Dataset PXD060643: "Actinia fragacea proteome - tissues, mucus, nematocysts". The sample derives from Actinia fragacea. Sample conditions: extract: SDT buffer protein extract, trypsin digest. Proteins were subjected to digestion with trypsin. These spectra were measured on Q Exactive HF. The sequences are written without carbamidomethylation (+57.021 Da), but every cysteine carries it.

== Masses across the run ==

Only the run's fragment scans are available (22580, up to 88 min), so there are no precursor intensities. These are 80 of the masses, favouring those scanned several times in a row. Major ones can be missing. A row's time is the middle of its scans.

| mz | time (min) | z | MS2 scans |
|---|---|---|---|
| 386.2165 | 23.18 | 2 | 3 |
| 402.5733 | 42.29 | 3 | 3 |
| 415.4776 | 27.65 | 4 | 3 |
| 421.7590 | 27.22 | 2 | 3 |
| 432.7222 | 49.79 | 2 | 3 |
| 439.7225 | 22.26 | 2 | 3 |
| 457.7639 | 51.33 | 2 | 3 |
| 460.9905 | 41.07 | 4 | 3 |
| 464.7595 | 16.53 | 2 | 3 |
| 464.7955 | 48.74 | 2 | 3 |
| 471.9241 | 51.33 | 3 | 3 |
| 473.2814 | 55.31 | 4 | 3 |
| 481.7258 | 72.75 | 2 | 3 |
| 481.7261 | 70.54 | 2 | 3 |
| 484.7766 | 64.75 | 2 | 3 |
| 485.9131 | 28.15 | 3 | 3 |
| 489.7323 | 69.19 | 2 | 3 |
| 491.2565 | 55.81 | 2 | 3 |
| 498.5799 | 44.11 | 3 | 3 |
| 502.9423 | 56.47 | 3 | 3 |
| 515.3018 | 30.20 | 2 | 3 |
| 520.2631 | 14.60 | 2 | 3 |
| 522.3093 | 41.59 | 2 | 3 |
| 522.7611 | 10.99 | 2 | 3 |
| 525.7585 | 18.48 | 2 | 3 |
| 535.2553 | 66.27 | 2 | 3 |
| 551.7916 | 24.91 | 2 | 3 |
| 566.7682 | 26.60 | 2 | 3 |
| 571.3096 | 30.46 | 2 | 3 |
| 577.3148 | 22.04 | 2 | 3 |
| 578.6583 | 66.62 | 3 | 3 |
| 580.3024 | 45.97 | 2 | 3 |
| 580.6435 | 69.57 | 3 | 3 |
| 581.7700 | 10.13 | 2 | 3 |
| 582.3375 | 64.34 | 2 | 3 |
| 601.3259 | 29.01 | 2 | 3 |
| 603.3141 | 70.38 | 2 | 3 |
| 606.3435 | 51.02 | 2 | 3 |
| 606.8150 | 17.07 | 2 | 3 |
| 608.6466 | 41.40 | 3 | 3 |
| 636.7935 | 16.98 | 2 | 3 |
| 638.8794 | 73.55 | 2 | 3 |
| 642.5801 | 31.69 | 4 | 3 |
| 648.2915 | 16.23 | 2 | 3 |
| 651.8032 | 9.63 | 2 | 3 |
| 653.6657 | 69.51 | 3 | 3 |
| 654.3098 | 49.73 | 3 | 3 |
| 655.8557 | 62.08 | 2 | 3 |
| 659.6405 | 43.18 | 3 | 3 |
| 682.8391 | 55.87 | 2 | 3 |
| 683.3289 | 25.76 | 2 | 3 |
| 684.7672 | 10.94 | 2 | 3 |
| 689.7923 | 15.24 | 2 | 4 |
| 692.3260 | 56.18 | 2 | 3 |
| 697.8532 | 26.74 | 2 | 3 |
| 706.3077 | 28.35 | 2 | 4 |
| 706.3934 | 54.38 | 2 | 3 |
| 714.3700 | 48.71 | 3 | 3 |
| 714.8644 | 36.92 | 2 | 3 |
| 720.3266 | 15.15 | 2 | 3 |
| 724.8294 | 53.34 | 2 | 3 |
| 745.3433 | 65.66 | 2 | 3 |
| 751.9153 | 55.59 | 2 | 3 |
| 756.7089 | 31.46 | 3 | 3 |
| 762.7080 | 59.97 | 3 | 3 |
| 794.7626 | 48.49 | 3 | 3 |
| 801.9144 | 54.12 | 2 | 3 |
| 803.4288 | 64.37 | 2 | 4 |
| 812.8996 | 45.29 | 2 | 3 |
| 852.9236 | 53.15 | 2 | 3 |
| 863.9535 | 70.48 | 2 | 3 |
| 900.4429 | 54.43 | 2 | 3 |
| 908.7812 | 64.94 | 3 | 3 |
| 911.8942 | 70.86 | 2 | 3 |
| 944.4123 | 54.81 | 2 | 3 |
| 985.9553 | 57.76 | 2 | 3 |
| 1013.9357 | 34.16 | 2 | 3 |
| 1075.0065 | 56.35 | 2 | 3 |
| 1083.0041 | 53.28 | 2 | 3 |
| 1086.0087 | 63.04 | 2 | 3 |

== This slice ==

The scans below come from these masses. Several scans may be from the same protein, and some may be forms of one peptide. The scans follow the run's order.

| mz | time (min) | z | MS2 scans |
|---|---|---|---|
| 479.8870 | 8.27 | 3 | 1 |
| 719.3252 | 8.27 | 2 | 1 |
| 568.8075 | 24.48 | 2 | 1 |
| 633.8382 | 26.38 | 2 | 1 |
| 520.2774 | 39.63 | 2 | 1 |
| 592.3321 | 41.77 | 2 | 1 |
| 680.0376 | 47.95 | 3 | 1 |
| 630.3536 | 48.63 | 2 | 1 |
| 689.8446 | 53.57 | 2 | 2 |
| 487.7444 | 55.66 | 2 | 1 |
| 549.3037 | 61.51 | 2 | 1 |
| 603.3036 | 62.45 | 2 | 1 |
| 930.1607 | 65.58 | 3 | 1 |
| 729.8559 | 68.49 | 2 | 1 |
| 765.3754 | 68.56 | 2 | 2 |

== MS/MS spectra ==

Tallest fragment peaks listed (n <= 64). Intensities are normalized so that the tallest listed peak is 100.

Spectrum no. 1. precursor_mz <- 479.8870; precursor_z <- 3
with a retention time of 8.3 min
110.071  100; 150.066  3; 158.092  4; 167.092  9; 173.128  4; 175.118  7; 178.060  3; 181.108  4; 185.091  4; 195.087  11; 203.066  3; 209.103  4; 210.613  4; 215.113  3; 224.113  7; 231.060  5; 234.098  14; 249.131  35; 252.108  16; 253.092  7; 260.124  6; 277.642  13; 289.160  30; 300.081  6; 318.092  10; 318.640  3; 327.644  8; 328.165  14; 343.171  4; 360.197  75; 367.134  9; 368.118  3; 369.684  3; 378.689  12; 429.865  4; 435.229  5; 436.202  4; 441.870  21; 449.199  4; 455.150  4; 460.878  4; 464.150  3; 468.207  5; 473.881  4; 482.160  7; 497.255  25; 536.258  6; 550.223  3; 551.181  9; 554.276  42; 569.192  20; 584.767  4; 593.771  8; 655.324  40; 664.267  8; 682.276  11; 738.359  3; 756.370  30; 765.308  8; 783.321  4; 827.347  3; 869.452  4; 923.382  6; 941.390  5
Fragment ions: 110.071 imm(H), 360.197 y4, 554.276 y6, 655.324 y7, 249.131 y5^2, 756.370 y8, 289.160 y3, 497.255 y5, 441.870 y13^3, 569.192 b6, 252.108 b3, 234.098 b3-18, 328.165 y7^2, 277.642 y6^2, 378.689 y8^2, 682.276 b7, 195.087 int. GH, 318.092 int. DDS, 551.181 b6-18, 167.092 int. GH-28, 367.134 b4, 593.771 y12^2, 765.308 b8-18, 664.267 b7-18, 175.118 y1, 253.092 int. HD, 482.160 b5, 224.113 a3, 300.081 int. DDS-18, 923.382 b10-18, 536.258 y11^2, 260.124 int. TTG, 435.229 y9^2, 231.060 int. DD, 941.390 b10, 473.881 precursor-18^3, 455.150 int. HDDS, 209.103 int. HA, 783.321 b8, 181.108 int. HA-28, 343.171 y4-17, 869.452 y9, 460.878 y14^3, 158.092 y1-17, 584.767 y12-18^2, 368.118 int. HDD, 464.150 b5-18, 215.113 y2-17, 369.684 y8-18^2, 203.066 int. DS, 738.359 y8-18
Sequence: GGHDDSLTTGHAGGR
Confidence: 99%
Alternatives: none in contention

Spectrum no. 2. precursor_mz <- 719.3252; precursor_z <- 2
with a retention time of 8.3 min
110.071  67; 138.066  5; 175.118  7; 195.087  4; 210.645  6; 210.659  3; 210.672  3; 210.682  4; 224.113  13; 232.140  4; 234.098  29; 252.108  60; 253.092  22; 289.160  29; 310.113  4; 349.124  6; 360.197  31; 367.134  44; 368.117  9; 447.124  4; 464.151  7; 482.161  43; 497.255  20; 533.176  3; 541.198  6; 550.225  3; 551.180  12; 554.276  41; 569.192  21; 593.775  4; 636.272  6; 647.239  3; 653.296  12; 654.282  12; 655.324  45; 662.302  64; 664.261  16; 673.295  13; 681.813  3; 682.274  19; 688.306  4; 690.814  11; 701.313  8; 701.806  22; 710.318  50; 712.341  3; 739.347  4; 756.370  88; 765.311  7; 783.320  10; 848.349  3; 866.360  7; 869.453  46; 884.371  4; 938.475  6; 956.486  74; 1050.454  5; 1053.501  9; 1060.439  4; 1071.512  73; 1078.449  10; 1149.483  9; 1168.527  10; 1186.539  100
The same neutral mass as scan 1, at another charge and at about the same time. Recurring here: that scan's y3, y4, y5, y6, y7, y8, y9 and y12^2.
Fragment ions: 1186.539 y12, 756.370 y8, 956.486 y10, 1071.512 y11, 110.071 imm(H), 662.302 y13^2, 252.108 b3, 710.318 precursor-18^2, 869.453 y9, 655.324 y7, 367.134 b4, 482.161 b5, 554.276 y6, 360.197 y4, 289.160 y3, 234.098 b3-18, 253.092 int. HD, 569.192 b6, 497.255 y5, 682.274 b7, 664.261 b7-18, 224.113 a3, 551.180 b6-18, 654.282 a7, 653.296 y13-18^2, 690.814 y14^2, 1078.449 b11, 1168.527 y12-18, 783.320 b8, 368.117 int. HDD, 1053.501 y11-18, 1149.483 b12, 765.311 b8-18, 464.151 b5-18, 866.360 b9-18, 175.118 y1, 349.124 b4-18, 938.475 y10-18, 541.198 a6, 1050.454 a11, 593.775 y12^2, 884.371 b9, 310.113 int. GHD, 232.140 y2, 1060.439 b11-18, 739.347 y8-17, 195.087 int. GH, 681.813 y14-18^2
Sequence: GGHDDSLTTGHAGGR
Confidence: 99%
Alternatives: none in contention

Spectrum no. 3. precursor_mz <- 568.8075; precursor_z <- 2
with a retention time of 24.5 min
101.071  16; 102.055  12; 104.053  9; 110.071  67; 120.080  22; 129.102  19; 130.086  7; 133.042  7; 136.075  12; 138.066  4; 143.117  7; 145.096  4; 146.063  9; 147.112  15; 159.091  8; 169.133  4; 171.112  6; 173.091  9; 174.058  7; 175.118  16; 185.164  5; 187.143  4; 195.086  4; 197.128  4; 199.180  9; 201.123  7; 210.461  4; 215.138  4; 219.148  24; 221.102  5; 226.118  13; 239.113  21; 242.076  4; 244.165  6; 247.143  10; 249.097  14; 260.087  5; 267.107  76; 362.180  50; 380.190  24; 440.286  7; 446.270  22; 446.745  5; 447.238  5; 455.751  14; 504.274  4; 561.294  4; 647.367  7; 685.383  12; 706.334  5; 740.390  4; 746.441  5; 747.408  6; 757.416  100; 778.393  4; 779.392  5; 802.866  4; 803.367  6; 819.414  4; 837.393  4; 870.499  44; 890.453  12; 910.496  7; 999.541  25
Fragment ions: 757.416 y7, 267.107 b2, 110.071 imm(H), 362.180 b3-18, 870.499 y8, 999.541 y9, 380.190 b3, 446.270 y4, 239.113 a2, 175.118 y1, 249.097 b2-18, 102.055 imm(E), 201.123 int. SL, 561.294 y5, 169.133 int. PV-28, 740.390 y7-17, 197.128 int. PV
Sequence: HEIPVDSLAR
Confidence: 99%
Alternatives: none in contention

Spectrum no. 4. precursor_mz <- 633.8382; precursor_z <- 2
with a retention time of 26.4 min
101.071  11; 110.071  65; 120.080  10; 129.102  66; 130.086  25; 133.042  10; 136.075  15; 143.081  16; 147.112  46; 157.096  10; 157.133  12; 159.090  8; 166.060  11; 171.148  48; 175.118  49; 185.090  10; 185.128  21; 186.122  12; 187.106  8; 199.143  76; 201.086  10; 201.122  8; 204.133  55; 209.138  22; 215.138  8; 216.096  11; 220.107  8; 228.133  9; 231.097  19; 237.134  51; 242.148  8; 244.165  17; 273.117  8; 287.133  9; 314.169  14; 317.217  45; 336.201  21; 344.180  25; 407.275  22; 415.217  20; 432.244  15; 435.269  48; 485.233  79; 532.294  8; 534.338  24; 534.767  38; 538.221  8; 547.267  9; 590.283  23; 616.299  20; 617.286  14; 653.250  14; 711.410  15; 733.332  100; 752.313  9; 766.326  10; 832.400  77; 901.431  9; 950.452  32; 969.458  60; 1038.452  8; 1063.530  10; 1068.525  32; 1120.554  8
Fragment ions: 733.332 y7, 485.233 y9^2, 832.400 y8, 199.143 b2, 129.102 y1-18, 110.071 imm(H), 969.458 y9, 204.133 y2, 237.134 int. VH, 171.148 a2, 435.269 b4, 147.112 y1, 317.217 y3, 534.767 y10^2, 950.452 b9, 1068.525 y10, 130.086 y1-17, 534.338 b5, 407.275 a4, 209.138 int. VH-28, 336.201 int. VVH, 415.217 y4-17, 432.244 y4, 186.122 y2-18, 157.096 int. VG, 1063.530 b10, 547.267 y5, 1120.554 b11, 187.106 y2-17
Sequence: VVVHVGEDDLGK
Confidence: 99%
Alternatives: none in contention

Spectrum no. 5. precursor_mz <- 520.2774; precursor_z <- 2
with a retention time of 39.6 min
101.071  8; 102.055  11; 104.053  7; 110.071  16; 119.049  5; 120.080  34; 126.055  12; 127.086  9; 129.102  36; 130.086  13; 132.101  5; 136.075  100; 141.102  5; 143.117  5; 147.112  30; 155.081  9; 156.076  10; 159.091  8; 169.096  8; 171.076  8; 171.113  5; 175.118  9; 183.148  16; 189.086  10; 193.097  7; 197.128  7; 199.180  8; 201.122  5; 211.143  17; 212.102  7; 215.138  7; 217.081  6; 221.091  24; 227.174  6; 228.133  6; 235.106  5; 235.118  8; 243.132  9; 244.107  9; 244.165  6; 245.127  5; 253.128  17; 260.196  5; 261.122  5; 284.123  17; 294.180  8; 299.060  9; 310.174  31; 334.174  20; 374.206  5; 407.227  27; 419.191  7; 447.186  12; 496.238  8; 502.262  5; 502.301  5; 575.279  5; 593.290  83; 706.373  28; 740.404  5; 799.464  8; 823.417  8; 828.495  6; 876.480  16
Fragment ions: 136.075 imm(Y), 593.290 y5, 129.102 y1-18, 310.174 y2, 147.112 y1, 706.373 y6, 221.091 b2, 334.174 b3, 284.123 int. PGE, 211.143 int. LP, 876.480 y8, 183.148 int. LP-28, 130.086 y1-17, 447.186 int. PGEY, 102.055 imm(E), 155.081 int. PG, 127.086 int. PG-28, 496.238 y4, 199.180 int. IL-28, 193.097 a2, 227.174 int. IL, 143.117 int. GI-28, 171.113 int. GI, 575.279 y5-18
Sequence: YGILPGEYK
Confidence: 99%
Alternatives: none in contention

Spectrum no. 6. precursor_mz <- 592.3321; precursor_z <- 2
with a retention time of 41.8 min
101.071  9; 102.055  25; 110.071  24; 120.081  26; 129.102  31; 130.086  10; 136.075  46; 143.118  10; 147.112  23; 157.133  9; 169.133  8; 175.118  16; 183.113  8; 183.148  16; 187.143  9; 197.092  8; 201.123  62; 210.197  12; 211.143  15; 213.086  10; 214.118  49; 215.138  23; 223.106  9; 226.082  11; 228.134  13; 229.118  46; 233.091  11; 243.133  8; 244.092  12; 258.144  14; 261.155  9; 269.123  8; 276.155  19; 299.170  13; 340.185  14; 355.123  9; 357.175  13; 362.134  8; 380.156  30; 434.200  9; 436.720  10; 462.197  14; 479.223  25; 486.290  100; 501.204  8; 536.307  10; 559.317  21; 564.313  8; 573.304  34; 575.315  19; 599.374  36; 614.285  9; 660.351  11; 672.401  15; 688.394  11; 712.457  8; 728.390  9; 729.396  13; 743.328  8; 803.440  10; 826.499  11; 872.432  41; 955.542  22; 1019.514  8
Fragment ions: 486.290 y4, 201.123 a2, 229.118 b2, 599.374 y5, 129.102 y1-18, 102.055 imm(E), 147.112 y1, 955.542 y8, 276.155 y2, 258.144 y2-18, 340.185 int. PIE, 357.175 int. ENI, 826.499 y7, 130.086 y1-17, 712.457 y6
Sequence: VEENILPIEK
Confidence: 99%
Alternatives: none in contention

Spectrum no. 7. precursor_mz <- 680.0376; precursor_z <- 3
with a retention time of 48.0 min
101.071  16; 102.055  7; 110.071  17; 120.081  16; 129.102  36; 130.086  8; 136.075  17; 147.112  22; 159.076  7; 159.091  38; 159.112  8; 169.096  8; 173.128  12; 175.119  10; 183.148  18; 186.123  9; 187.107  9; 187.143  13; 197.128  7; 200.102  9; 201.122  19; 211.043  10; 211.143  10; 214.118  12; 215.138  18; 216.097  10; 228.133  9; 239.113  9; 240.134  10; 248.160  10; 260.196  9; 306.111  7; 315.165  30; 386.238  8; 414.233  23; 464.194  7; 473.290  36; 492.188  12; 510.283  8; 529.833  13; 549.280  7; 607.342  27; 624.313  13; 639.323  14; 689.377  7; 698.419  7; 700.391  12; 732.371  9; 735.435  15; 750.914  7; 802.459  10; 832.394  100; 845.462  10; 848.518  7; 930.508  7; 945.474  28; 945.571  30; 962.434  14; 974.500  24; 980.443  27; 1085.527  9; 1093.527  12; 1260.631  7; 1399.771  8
Fragment ions: 159.091 imm(W), 473.290 y8^2, 129.102 y1-18, 945.571 y8, 607.342 y5, 980.443 b8, 147.112 y1, 215.138 b2, 136.075 imm(Y), 110.071 imm(H), 735.435 y6, 962.434 b8-18, 639.323 b5, 529.833 y9^2, 187.143 a2, 1093.527 b9, 700.391 y12^2, 248.160 y2, 130.086 y1-17, 1399.771 y12, 197.128 b2-18, 848.518 y7, 750.914 y13^2, 698.419 int. PIKPVY, 102.055 imm(E)
Sequence: LTWHTPEDIPIKPVYTK
Confidence: 99%
Alternatives: none in contention

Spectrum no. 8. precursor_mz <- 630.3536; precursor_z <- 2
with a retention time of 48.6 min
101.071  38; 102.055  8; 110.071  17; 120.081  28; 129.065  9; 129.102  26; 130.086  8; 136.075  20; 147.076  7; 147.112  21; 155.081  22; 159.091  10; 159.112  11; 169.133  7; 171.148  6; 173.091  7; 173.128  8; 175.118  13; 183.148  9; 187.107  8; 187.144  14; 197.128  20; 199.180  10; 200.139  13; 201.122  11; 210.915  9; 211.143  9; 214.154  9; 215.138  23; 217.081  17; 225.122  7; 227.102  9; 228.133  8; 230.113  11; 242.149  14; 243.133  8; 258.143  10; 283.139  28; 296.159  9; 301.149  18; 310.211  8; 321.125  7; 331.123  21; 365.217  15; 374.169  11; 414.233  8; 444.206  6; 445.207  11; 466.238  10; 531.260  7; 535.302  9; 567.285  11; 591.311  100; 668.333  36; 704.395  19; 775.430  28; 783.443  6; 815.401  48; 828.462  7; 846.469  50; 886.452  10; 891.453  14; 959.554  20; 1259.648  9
Fragment ions: 591.311 y5, 846.469 y8, 101.071 imm(Q), 775.430 y7, 120.081 imm(F), 283.139 b3-18, 129.102 y1-18, 155.081 b2-18, 147.112 y1, 959.554 y9, 704.395 y6, 301.149 b3, 365.217 y3, 200.139 y2-18, 201.122 y2-17, 374.169 int. PEF, 445.207 int. PEFA, 535.302 y10-18^2, 130.086 y1-17, 102.055 imm(E), 414.233 b4, 828.462 y8-18, 173.091 b2
Sequence: ATQLAAIPEFAK
Confidence: 99%
Alternatives: none in contention

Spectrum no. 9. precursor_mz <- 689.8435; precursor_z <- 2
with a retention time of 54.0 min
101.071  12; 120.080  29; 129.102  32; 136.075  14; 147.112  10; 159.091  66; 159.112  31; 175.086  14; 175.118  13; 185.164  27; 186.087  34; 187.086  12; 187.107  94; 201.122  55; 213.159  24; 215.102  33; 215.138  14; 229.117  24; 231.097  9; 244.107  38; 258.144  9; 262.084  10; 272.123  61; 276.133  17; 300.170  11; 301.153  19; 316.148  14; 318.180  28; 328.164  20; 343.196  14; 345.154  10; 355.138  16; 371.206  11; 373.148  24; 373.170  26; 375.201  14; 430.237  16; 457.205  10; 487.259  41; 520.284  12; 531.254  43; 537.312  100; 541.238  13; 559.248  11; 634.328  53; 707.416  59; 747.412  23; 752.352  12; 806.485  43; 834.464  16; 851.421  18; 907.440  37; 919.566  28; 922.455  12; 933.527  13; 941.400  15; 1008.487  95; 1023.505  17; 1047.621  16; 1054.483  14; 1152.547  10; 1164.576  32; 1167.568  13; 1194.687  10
Fragment ions: 1008.487 y9, 187.107 a2, 272.123 b3, 634.328 y6, 487.259 y5, 907.440 y8, 215.102 b2, 1164.576 y11, 120.080 imm(F), 318.180 int. IFG, 747.412 y7, 430.237 y4, 175.118 y1, 258.144 int. GVT
Sequence: DVGVTCIFGPGTR
Confidence: 99%
Alternatives: none in contention

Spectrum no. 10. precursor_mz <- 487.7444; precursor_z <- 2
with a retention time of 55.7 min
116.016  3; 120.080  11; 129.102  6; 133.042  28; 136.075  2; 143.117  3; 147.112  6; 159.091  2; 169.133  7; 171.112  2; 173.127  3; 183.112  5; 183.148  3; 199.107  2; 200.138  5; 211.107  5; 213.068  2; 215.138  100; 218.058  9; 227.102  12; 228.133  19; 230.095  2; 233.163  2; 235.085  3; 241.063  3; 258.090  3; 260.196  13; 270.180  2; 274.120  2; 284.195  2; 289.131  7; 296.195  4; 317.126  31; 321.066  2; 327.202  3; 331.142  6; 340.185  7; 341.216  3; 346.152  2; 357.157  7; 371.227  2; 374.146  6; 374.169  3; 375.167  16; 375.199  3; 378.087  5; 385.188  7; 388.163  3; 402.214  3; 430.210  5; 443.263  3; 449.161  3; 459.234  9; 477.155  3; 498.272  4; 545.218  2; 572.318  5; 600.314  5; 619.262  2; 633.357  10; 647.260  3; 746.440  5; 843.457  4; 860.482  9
Fragment ions: 215.138 y2, 317.126 b3, 133.042 a1, 375.167 y3, 218.058 b2, 289.131 a3, 357.157 y3-18, 331.142 int. GIC, 572.318 a6, 600.314 b6, 430.210 b4, 143.117 int. IG-28, 402.214 a4, 327.202 int. GVIG, 258.090 int. CP, 284.195 int. IGI, 274.120 int. IC, 270.180 int. GVI, 171.112 int. IG, 230.095 int. CP-28
Sequence: CGVIGICPV
Confidence: 98%
Alternatives: none in contention

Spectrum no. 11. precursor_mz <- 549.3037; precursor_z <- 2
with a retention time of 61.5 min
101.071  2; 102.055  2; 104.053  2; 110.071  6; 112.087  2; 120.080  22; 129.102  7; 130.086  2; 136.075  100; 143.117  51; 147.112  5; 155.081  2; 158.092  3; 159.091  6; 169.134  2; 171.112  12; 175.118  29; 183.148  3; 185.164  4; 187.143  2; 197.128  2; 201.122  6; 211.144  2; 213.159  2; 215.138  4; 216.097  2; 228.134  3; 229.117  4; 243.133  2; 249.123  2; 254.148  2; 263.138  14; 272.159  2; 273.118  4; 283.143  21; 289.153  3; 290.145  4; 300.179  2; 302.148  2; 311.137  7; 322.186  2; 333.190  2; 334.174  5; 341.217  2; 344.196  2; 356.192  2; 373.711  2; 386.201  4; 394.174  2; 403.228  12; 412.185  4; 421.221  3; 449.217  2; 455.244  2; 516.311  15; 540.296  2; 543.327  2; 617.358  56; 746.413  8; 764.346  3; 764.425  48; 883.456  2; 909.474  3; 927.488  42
Fragment ions: 136.075 imm(Y), 617.358 y5, 143.117 a2, 764.425 y6, 927.488 y7, 175.118 y1, 120.080 imm(F), 283.143 int. YF-28, 516.311 y4, 171.112 b2, 403.228 y3, 746.413 y6-18, 311.137 int. YF, 201.122 int. LD-28, 334.174 b3, 412.185 int. YFT, 386.201 y3-17, 290.145 y2, 229.117 int. LD, 273.118 y2-17, 215.138 int. TL, 909.474 y7-18, 158.092 y1-17, 394.174 int. YFT-18, 112.087 imm(R-17), 455.244 y7-18^2, 300.179 y5-18^2, 249.123 int. FT, 540.296 precursor-18^2, 373.711 y6-18^2, 197.128 int. TL-18, 187.143 int. TL-28
Sequence: GIYFTLLDR
Confidence: 99%
Alternatives: none in contention

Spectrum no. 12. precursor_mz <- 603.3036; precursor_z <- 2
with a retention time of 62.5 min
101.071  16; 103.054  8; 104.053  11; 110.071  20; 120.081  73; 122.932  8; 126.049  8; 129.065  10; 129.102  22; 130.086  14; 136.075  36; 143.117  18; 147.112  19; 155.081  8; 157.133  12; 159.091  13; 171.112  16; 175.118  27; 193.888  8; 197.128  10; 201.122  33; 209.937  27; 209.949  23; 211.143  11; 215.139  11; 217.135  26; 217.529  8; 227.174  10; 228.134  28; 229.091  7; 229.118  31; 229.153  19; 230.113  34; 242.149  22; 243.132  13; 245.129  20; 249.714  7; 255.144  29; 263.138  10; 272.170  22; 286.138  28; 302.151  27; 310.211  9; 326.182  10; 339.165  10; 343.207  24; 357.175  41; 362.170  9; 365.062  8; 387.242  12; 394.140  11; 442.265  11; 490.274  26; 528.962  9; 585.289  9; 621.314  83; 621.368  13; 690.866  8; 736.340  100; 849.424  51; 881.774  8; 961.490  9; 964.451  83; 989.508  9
Fragment ions: 736.340 y6, 621.314 y5, 964.451 y8, 120.081 imm(F), 849.424 y7, 357.175 b4, 201.122 int. LD-28, 229.118 int. LD, 255.144 y2-17, 286.138 int. GLD, 175.118 y1, 490.274 y4, 343.207 y3, 272.170 y2, 242.149 b3, 143.117 int. GL-28, 171.112 int. GL, 101.071 a2, 104.053 imm(M), 394.140 int. DMF, 129.065 b2, 339.165 b4-18, 326.182 y3-17, 585.289 b6
Sequence: AGLDIDMFAPR
Confidence: 99%
Alternatives: none in contention

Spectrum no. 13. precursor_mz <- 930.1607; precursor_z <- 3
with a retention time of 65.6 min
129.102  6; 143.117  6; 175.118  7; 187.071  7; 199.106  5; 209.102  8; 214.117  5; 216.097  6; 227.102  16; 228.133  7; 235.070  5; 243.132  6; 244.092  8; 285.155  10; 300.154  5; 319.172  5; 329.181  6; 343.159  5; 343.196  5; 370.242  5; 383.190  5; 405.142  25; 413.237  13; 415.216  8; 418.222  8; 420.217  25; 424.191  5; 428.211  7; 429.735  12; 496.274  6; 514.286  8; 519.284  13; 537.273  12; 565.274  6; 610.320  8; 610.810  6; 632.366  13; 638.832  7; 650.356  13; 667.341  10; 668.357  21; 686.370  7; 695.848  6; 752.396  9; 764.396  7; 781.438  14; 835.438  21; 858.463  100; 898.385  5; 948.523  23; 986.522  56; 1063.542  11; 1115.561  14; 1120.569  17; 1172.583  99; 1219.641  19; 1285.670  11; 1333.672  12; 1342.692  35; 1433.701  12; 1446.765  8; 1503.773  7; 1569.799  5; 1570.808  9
Fragment ions: 858.463 y8, 1172.583 y12, 986.522 y10, 1342.692 y14, 420.217 y4, 948.523 b9, 835.438 b8, 1219.641 b12, 1120.569 b11, 227.102 int. PE, 1115.561 y11, 650.356 b6, 632.366 y6, 519.284 y5, 537.273 b5, 1333.672 b14, 429.735 y8^2, 1285.670 y13, 1063.542 b10, 667.341 b14^2, 285.155 int. GGLG, 1570.808 y17 M+1, 752.396 b16^2, 209.102 b2, 418.222 b8^2, 1446.765 b15, 244.092 int. GEG, 610.320 b12^2, 187.071 int. GE, 1503.773 b16, 764.396 b7, 175.118 y1, 638.832 b13^2, 228.133 int. IN, 243.132 int. EI, 329.181 int. SQI, 216.097 int. SQ, 1569.799 y17, 214.117 int. GVG, 199.106 int. PE-28, 424.191 b4, 300.154 int. AID, 319.172 y3
Sequence: AHSQIINAIDGVGGLGIGEGAPEIVTGSR
Confidence: 99%
Alternatives: none in contention

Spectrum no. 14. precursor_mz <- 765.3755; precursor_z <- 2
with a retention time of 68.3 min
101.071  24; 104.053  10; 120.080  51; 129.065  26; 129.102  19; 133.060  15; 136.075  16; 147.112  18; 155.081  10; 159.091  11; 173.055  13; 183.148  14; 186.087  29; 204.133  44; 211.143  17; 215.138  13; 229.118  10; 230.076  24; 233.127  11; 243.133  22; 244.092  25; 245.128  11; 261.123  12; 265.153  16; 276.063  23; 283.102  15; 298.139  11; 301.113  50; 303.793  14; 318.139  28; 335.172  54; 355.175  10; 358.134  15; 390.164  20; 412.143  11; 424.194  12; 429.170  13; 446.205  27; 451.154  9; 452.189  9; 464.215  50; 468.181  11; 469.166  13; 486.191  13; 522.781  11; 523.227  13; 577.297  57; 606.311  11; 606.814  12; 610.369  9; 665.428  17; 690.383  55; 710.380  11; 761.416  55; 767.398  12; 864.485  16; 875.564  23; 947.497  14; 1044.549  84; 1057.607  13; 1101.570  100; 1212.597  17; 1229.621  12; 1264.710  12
Fragment ions: 1101.570 y10, 1044.549 y9, 577.297 y5, 761.416 y7, 690.383 y6, 335.172 y3, 464.215 y4, 301.113 b4, 204.133 y2, 186.087 b3, 446.205 y4-18, 129.065 b2, 244.092 int. DQ, 230.076 int. GGD, 101.071 a2, 243.133 int. LE, 129.102 y1-18, 147.112 y1, 1212.597 y11-17, 358.134 int. GGDQ, 283.102 b4-18, 947.497 y8, 486.191 b6, 173.055 int. GD, 469.166 b6-17, 215.138 int. LE-28, 429.170 b5, 1229.621 y11, 606.814 y11-18^2 M+1, 606.311 y11-18^2, 710.380 int. PWALLE, 522.781 y9^2, 159.091 imm(W), 468.181 b6-18, 412.143 b5-17, 155.081 int. GP, 104.053 imm(M), 355.175 int. PWA
Sequence: AGGDQGPWALLEMGK
Confidence: 99%
Alternatives: none in contention

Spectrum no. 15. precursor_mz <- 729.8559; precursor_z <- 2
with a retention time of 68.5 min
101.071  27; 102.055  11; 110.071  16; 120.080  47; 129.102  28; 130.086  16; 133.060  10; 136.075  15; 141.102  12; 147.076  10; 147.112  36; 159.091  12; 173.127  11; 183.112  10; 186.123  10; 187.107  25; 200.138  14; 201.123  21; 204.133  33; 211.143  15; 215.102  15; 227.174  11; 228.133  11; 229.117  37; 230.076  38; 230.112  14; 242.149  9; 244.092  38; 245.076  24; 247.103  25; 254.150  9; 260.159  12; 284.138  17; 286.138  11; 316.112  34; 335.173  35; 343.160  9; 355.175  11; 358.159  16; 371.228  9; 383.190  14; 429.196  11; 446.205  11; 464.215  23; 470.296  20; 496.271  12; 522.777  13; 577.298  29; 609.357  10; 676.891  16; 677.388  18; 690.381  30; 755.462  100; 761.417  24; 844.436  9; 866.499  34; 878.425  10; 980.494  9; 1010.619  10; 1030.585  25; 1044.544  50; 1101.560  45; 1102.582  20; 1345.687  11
Relative to scan 14, this peptide measures about 71.04 Da lighter. The peaks in common include scan 14's y3, y4, y5, y6, y7, y9, y9^2 and y10. Shifted by that mass: scan 14's b4 to 230.076 (b3 here).
Fragment ions: 1044.544 y9, 1101.560 y10, 230.076 b3, 147.112 y1, 335.173 y3, 204.133 y2, 690.381 y6, 577.298 y5, 129.102 y1-18, 101.071 imm(Q), 187.107 y2-17, 761.417 y7, 464.215 y4, 130.086 y1-17, 522.777 y9^2, 159.091 imm(W), 355.175 int. PWA, 102.055 imm(E), 446.205 y4-18, 186.123 y2-18
Sequence: GGDQGPWALLEMGK
Confidence: 99%
Alternatives: none in contention

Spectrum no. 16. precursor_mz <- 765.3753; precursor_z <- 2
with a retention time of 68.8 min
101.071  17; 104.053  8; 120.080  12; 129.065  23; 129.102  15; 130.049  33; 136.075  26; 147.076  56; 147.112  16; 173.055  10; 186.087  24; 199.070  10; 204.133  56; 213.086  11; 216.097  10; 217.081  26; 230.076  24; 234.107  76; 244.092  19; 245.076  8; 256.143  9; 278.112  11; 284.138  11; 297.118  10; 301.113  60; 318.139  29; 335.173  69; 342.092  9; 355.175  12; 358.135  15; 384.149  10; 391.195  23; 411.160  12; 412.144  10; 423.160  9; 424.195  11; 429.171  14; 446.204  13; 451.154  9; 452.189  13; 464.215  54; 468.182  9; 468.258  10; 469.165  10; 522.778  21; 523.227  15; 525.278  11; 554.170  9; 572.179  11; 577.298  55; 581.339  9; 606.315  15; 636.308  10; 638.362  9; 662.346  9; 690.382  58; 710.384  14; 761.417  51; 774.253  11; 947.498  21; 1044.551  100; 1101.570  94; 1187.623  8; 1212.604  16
The same precursor as scan 14. Shared peaks include scan 14's y4, y5, y6, y7, y8, y9, y9^2 and y10.
Fragment ions: 1044.551 y9, 1101.570 y10, 335.173 y3, 301.113 b4, 690.382 y6, 204.133 y2, 577.298 y5, 464.215 y4, 761.417 y7, 186.087 b3, 230.076 int. GGD, 129.065 b2, 947.498 y8, 522.778 y9^2, 244.092 int. DQ, 101.071 a2, 1212.604 y11-17, 147.112 y1, 358.135 int. GGDQ, 129.102 y1-18, 606.315 y11-18^2, 710.384 int. PWALLE, 429.171 b5, 446.204 y4-18, 411.160 b5-18, 355.175 int. PWA, 284.138 int. PW, 469.165 b6-17, 412.144 b5-17, 173.055 int. GD, 216.097 int. DQ-28, 468.258 int. PWAL, 581.339 int. PWALL, 256.143 int. PW-28, 468.182 b6-18, 104.053 imm(M)
Sequence: AGGDQGPWALLEMGK
Confidence: 99%
Alternatives: none in contention

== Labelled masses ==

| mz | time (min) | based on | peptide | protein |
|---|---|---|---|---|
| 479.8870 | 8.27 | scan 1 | GGHDDSLTTGHAGGR | Superoxide dismutase [Cu-Zn] (A0A6P8IYQ1) |
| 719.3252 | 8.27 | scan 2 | GGHDDSLTTGHAGGR | Superoxide dismutase [Cu-Zn] (A0A6P8IYQ1) |
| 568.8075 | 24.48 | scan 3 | HEIPVDSLAR | Acyl-CoA dehydrogenase family member 10-like (A0A6P8HTJ2) |
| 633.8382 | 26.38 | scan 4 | VVVHVGEDDLGK | Superoxide dismutase [Cu-Zn] (A0A6P8IYQ1) |
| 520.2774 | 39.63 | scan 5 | YGILPGEYK | Glutathione synthetase (A0A6P8IDZ1) |
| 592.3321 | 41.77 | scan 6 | VEENILPIEK | Acyl-CoA dehydrogenase family member 10-like (A0A6P8HTJ2) |
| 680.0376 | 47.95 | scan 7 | LTWHTPEDIPIKPVYTK | methylmalonyl-CoA mutase (A0A6P8I564) |
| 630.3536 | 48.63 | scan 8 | ATQLAAIPEFAK | Coatomer subunit gamma (A0A6P8I446) |
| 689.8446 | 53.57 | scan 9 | DVGVTCIFGPGTR | methylmalonyl-CoA mutase (A0A6P8I564) |
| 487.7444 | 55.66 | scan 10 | CGVIGICPV | Superoxide dismutase [Cu-Zn] (A0A6P8IYQ1) |
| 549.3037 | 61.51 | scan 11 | GIYFTLLDR | Acyl-CoA dehydrogenase family member 10-like (A0A6P8HTJ2) |
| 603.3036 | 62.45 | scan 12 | AGLDIDMFAPR | methylmalonyl-CoA mutase (A0A6P8I564) |
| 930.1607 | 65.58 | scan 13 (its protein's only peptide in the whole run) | AHSQIINAIDGVGGLGIGEGAPEIVTGSR | Dynein axonemal assembly factor 10 (A0A6P8HPL1) (rests on one peptide) |
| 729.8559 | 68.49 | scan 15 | GGDQGPWALLEMGK | Acyl-CoA dehydrogenase family member 10-like (A0A6P8HTJ2) |
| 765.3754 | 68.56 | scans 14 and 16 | AGGDQGPWALLEMGK | Acyl-CoA dehydrogenase family member 10-like (A0A6P8HTJ2) |

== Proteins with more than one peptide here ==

- Scans 1, 2, 4 and 10: 3 peptides of Superoxide dismutase [Cu-Zn] (LOC116305326, A0A6P8IYQ1, Actinia tenebrosa). These scans cover residues 116-142 and 145-153 of its 153 residues.
- Scans 3, 6, 11, 14, 15 and 16: 5 peptides of Acyl-CoA dehydrogenase family member 10-like (LOC116292790, A0A6P8HTJ2, Actinia tenebrosa). These scans cover residues 73-87, 184-192, 256-265 and 645-654 of its 1032 residues.
- Scans 7, 9 and 12: 3 peptides of methylmalonyl-CoA mutase (LOC116299207, A0A6P8I564, Actinia tenebrosa). These scans cover residues 54-70, 289-299 and 710-722 of its 746 residues.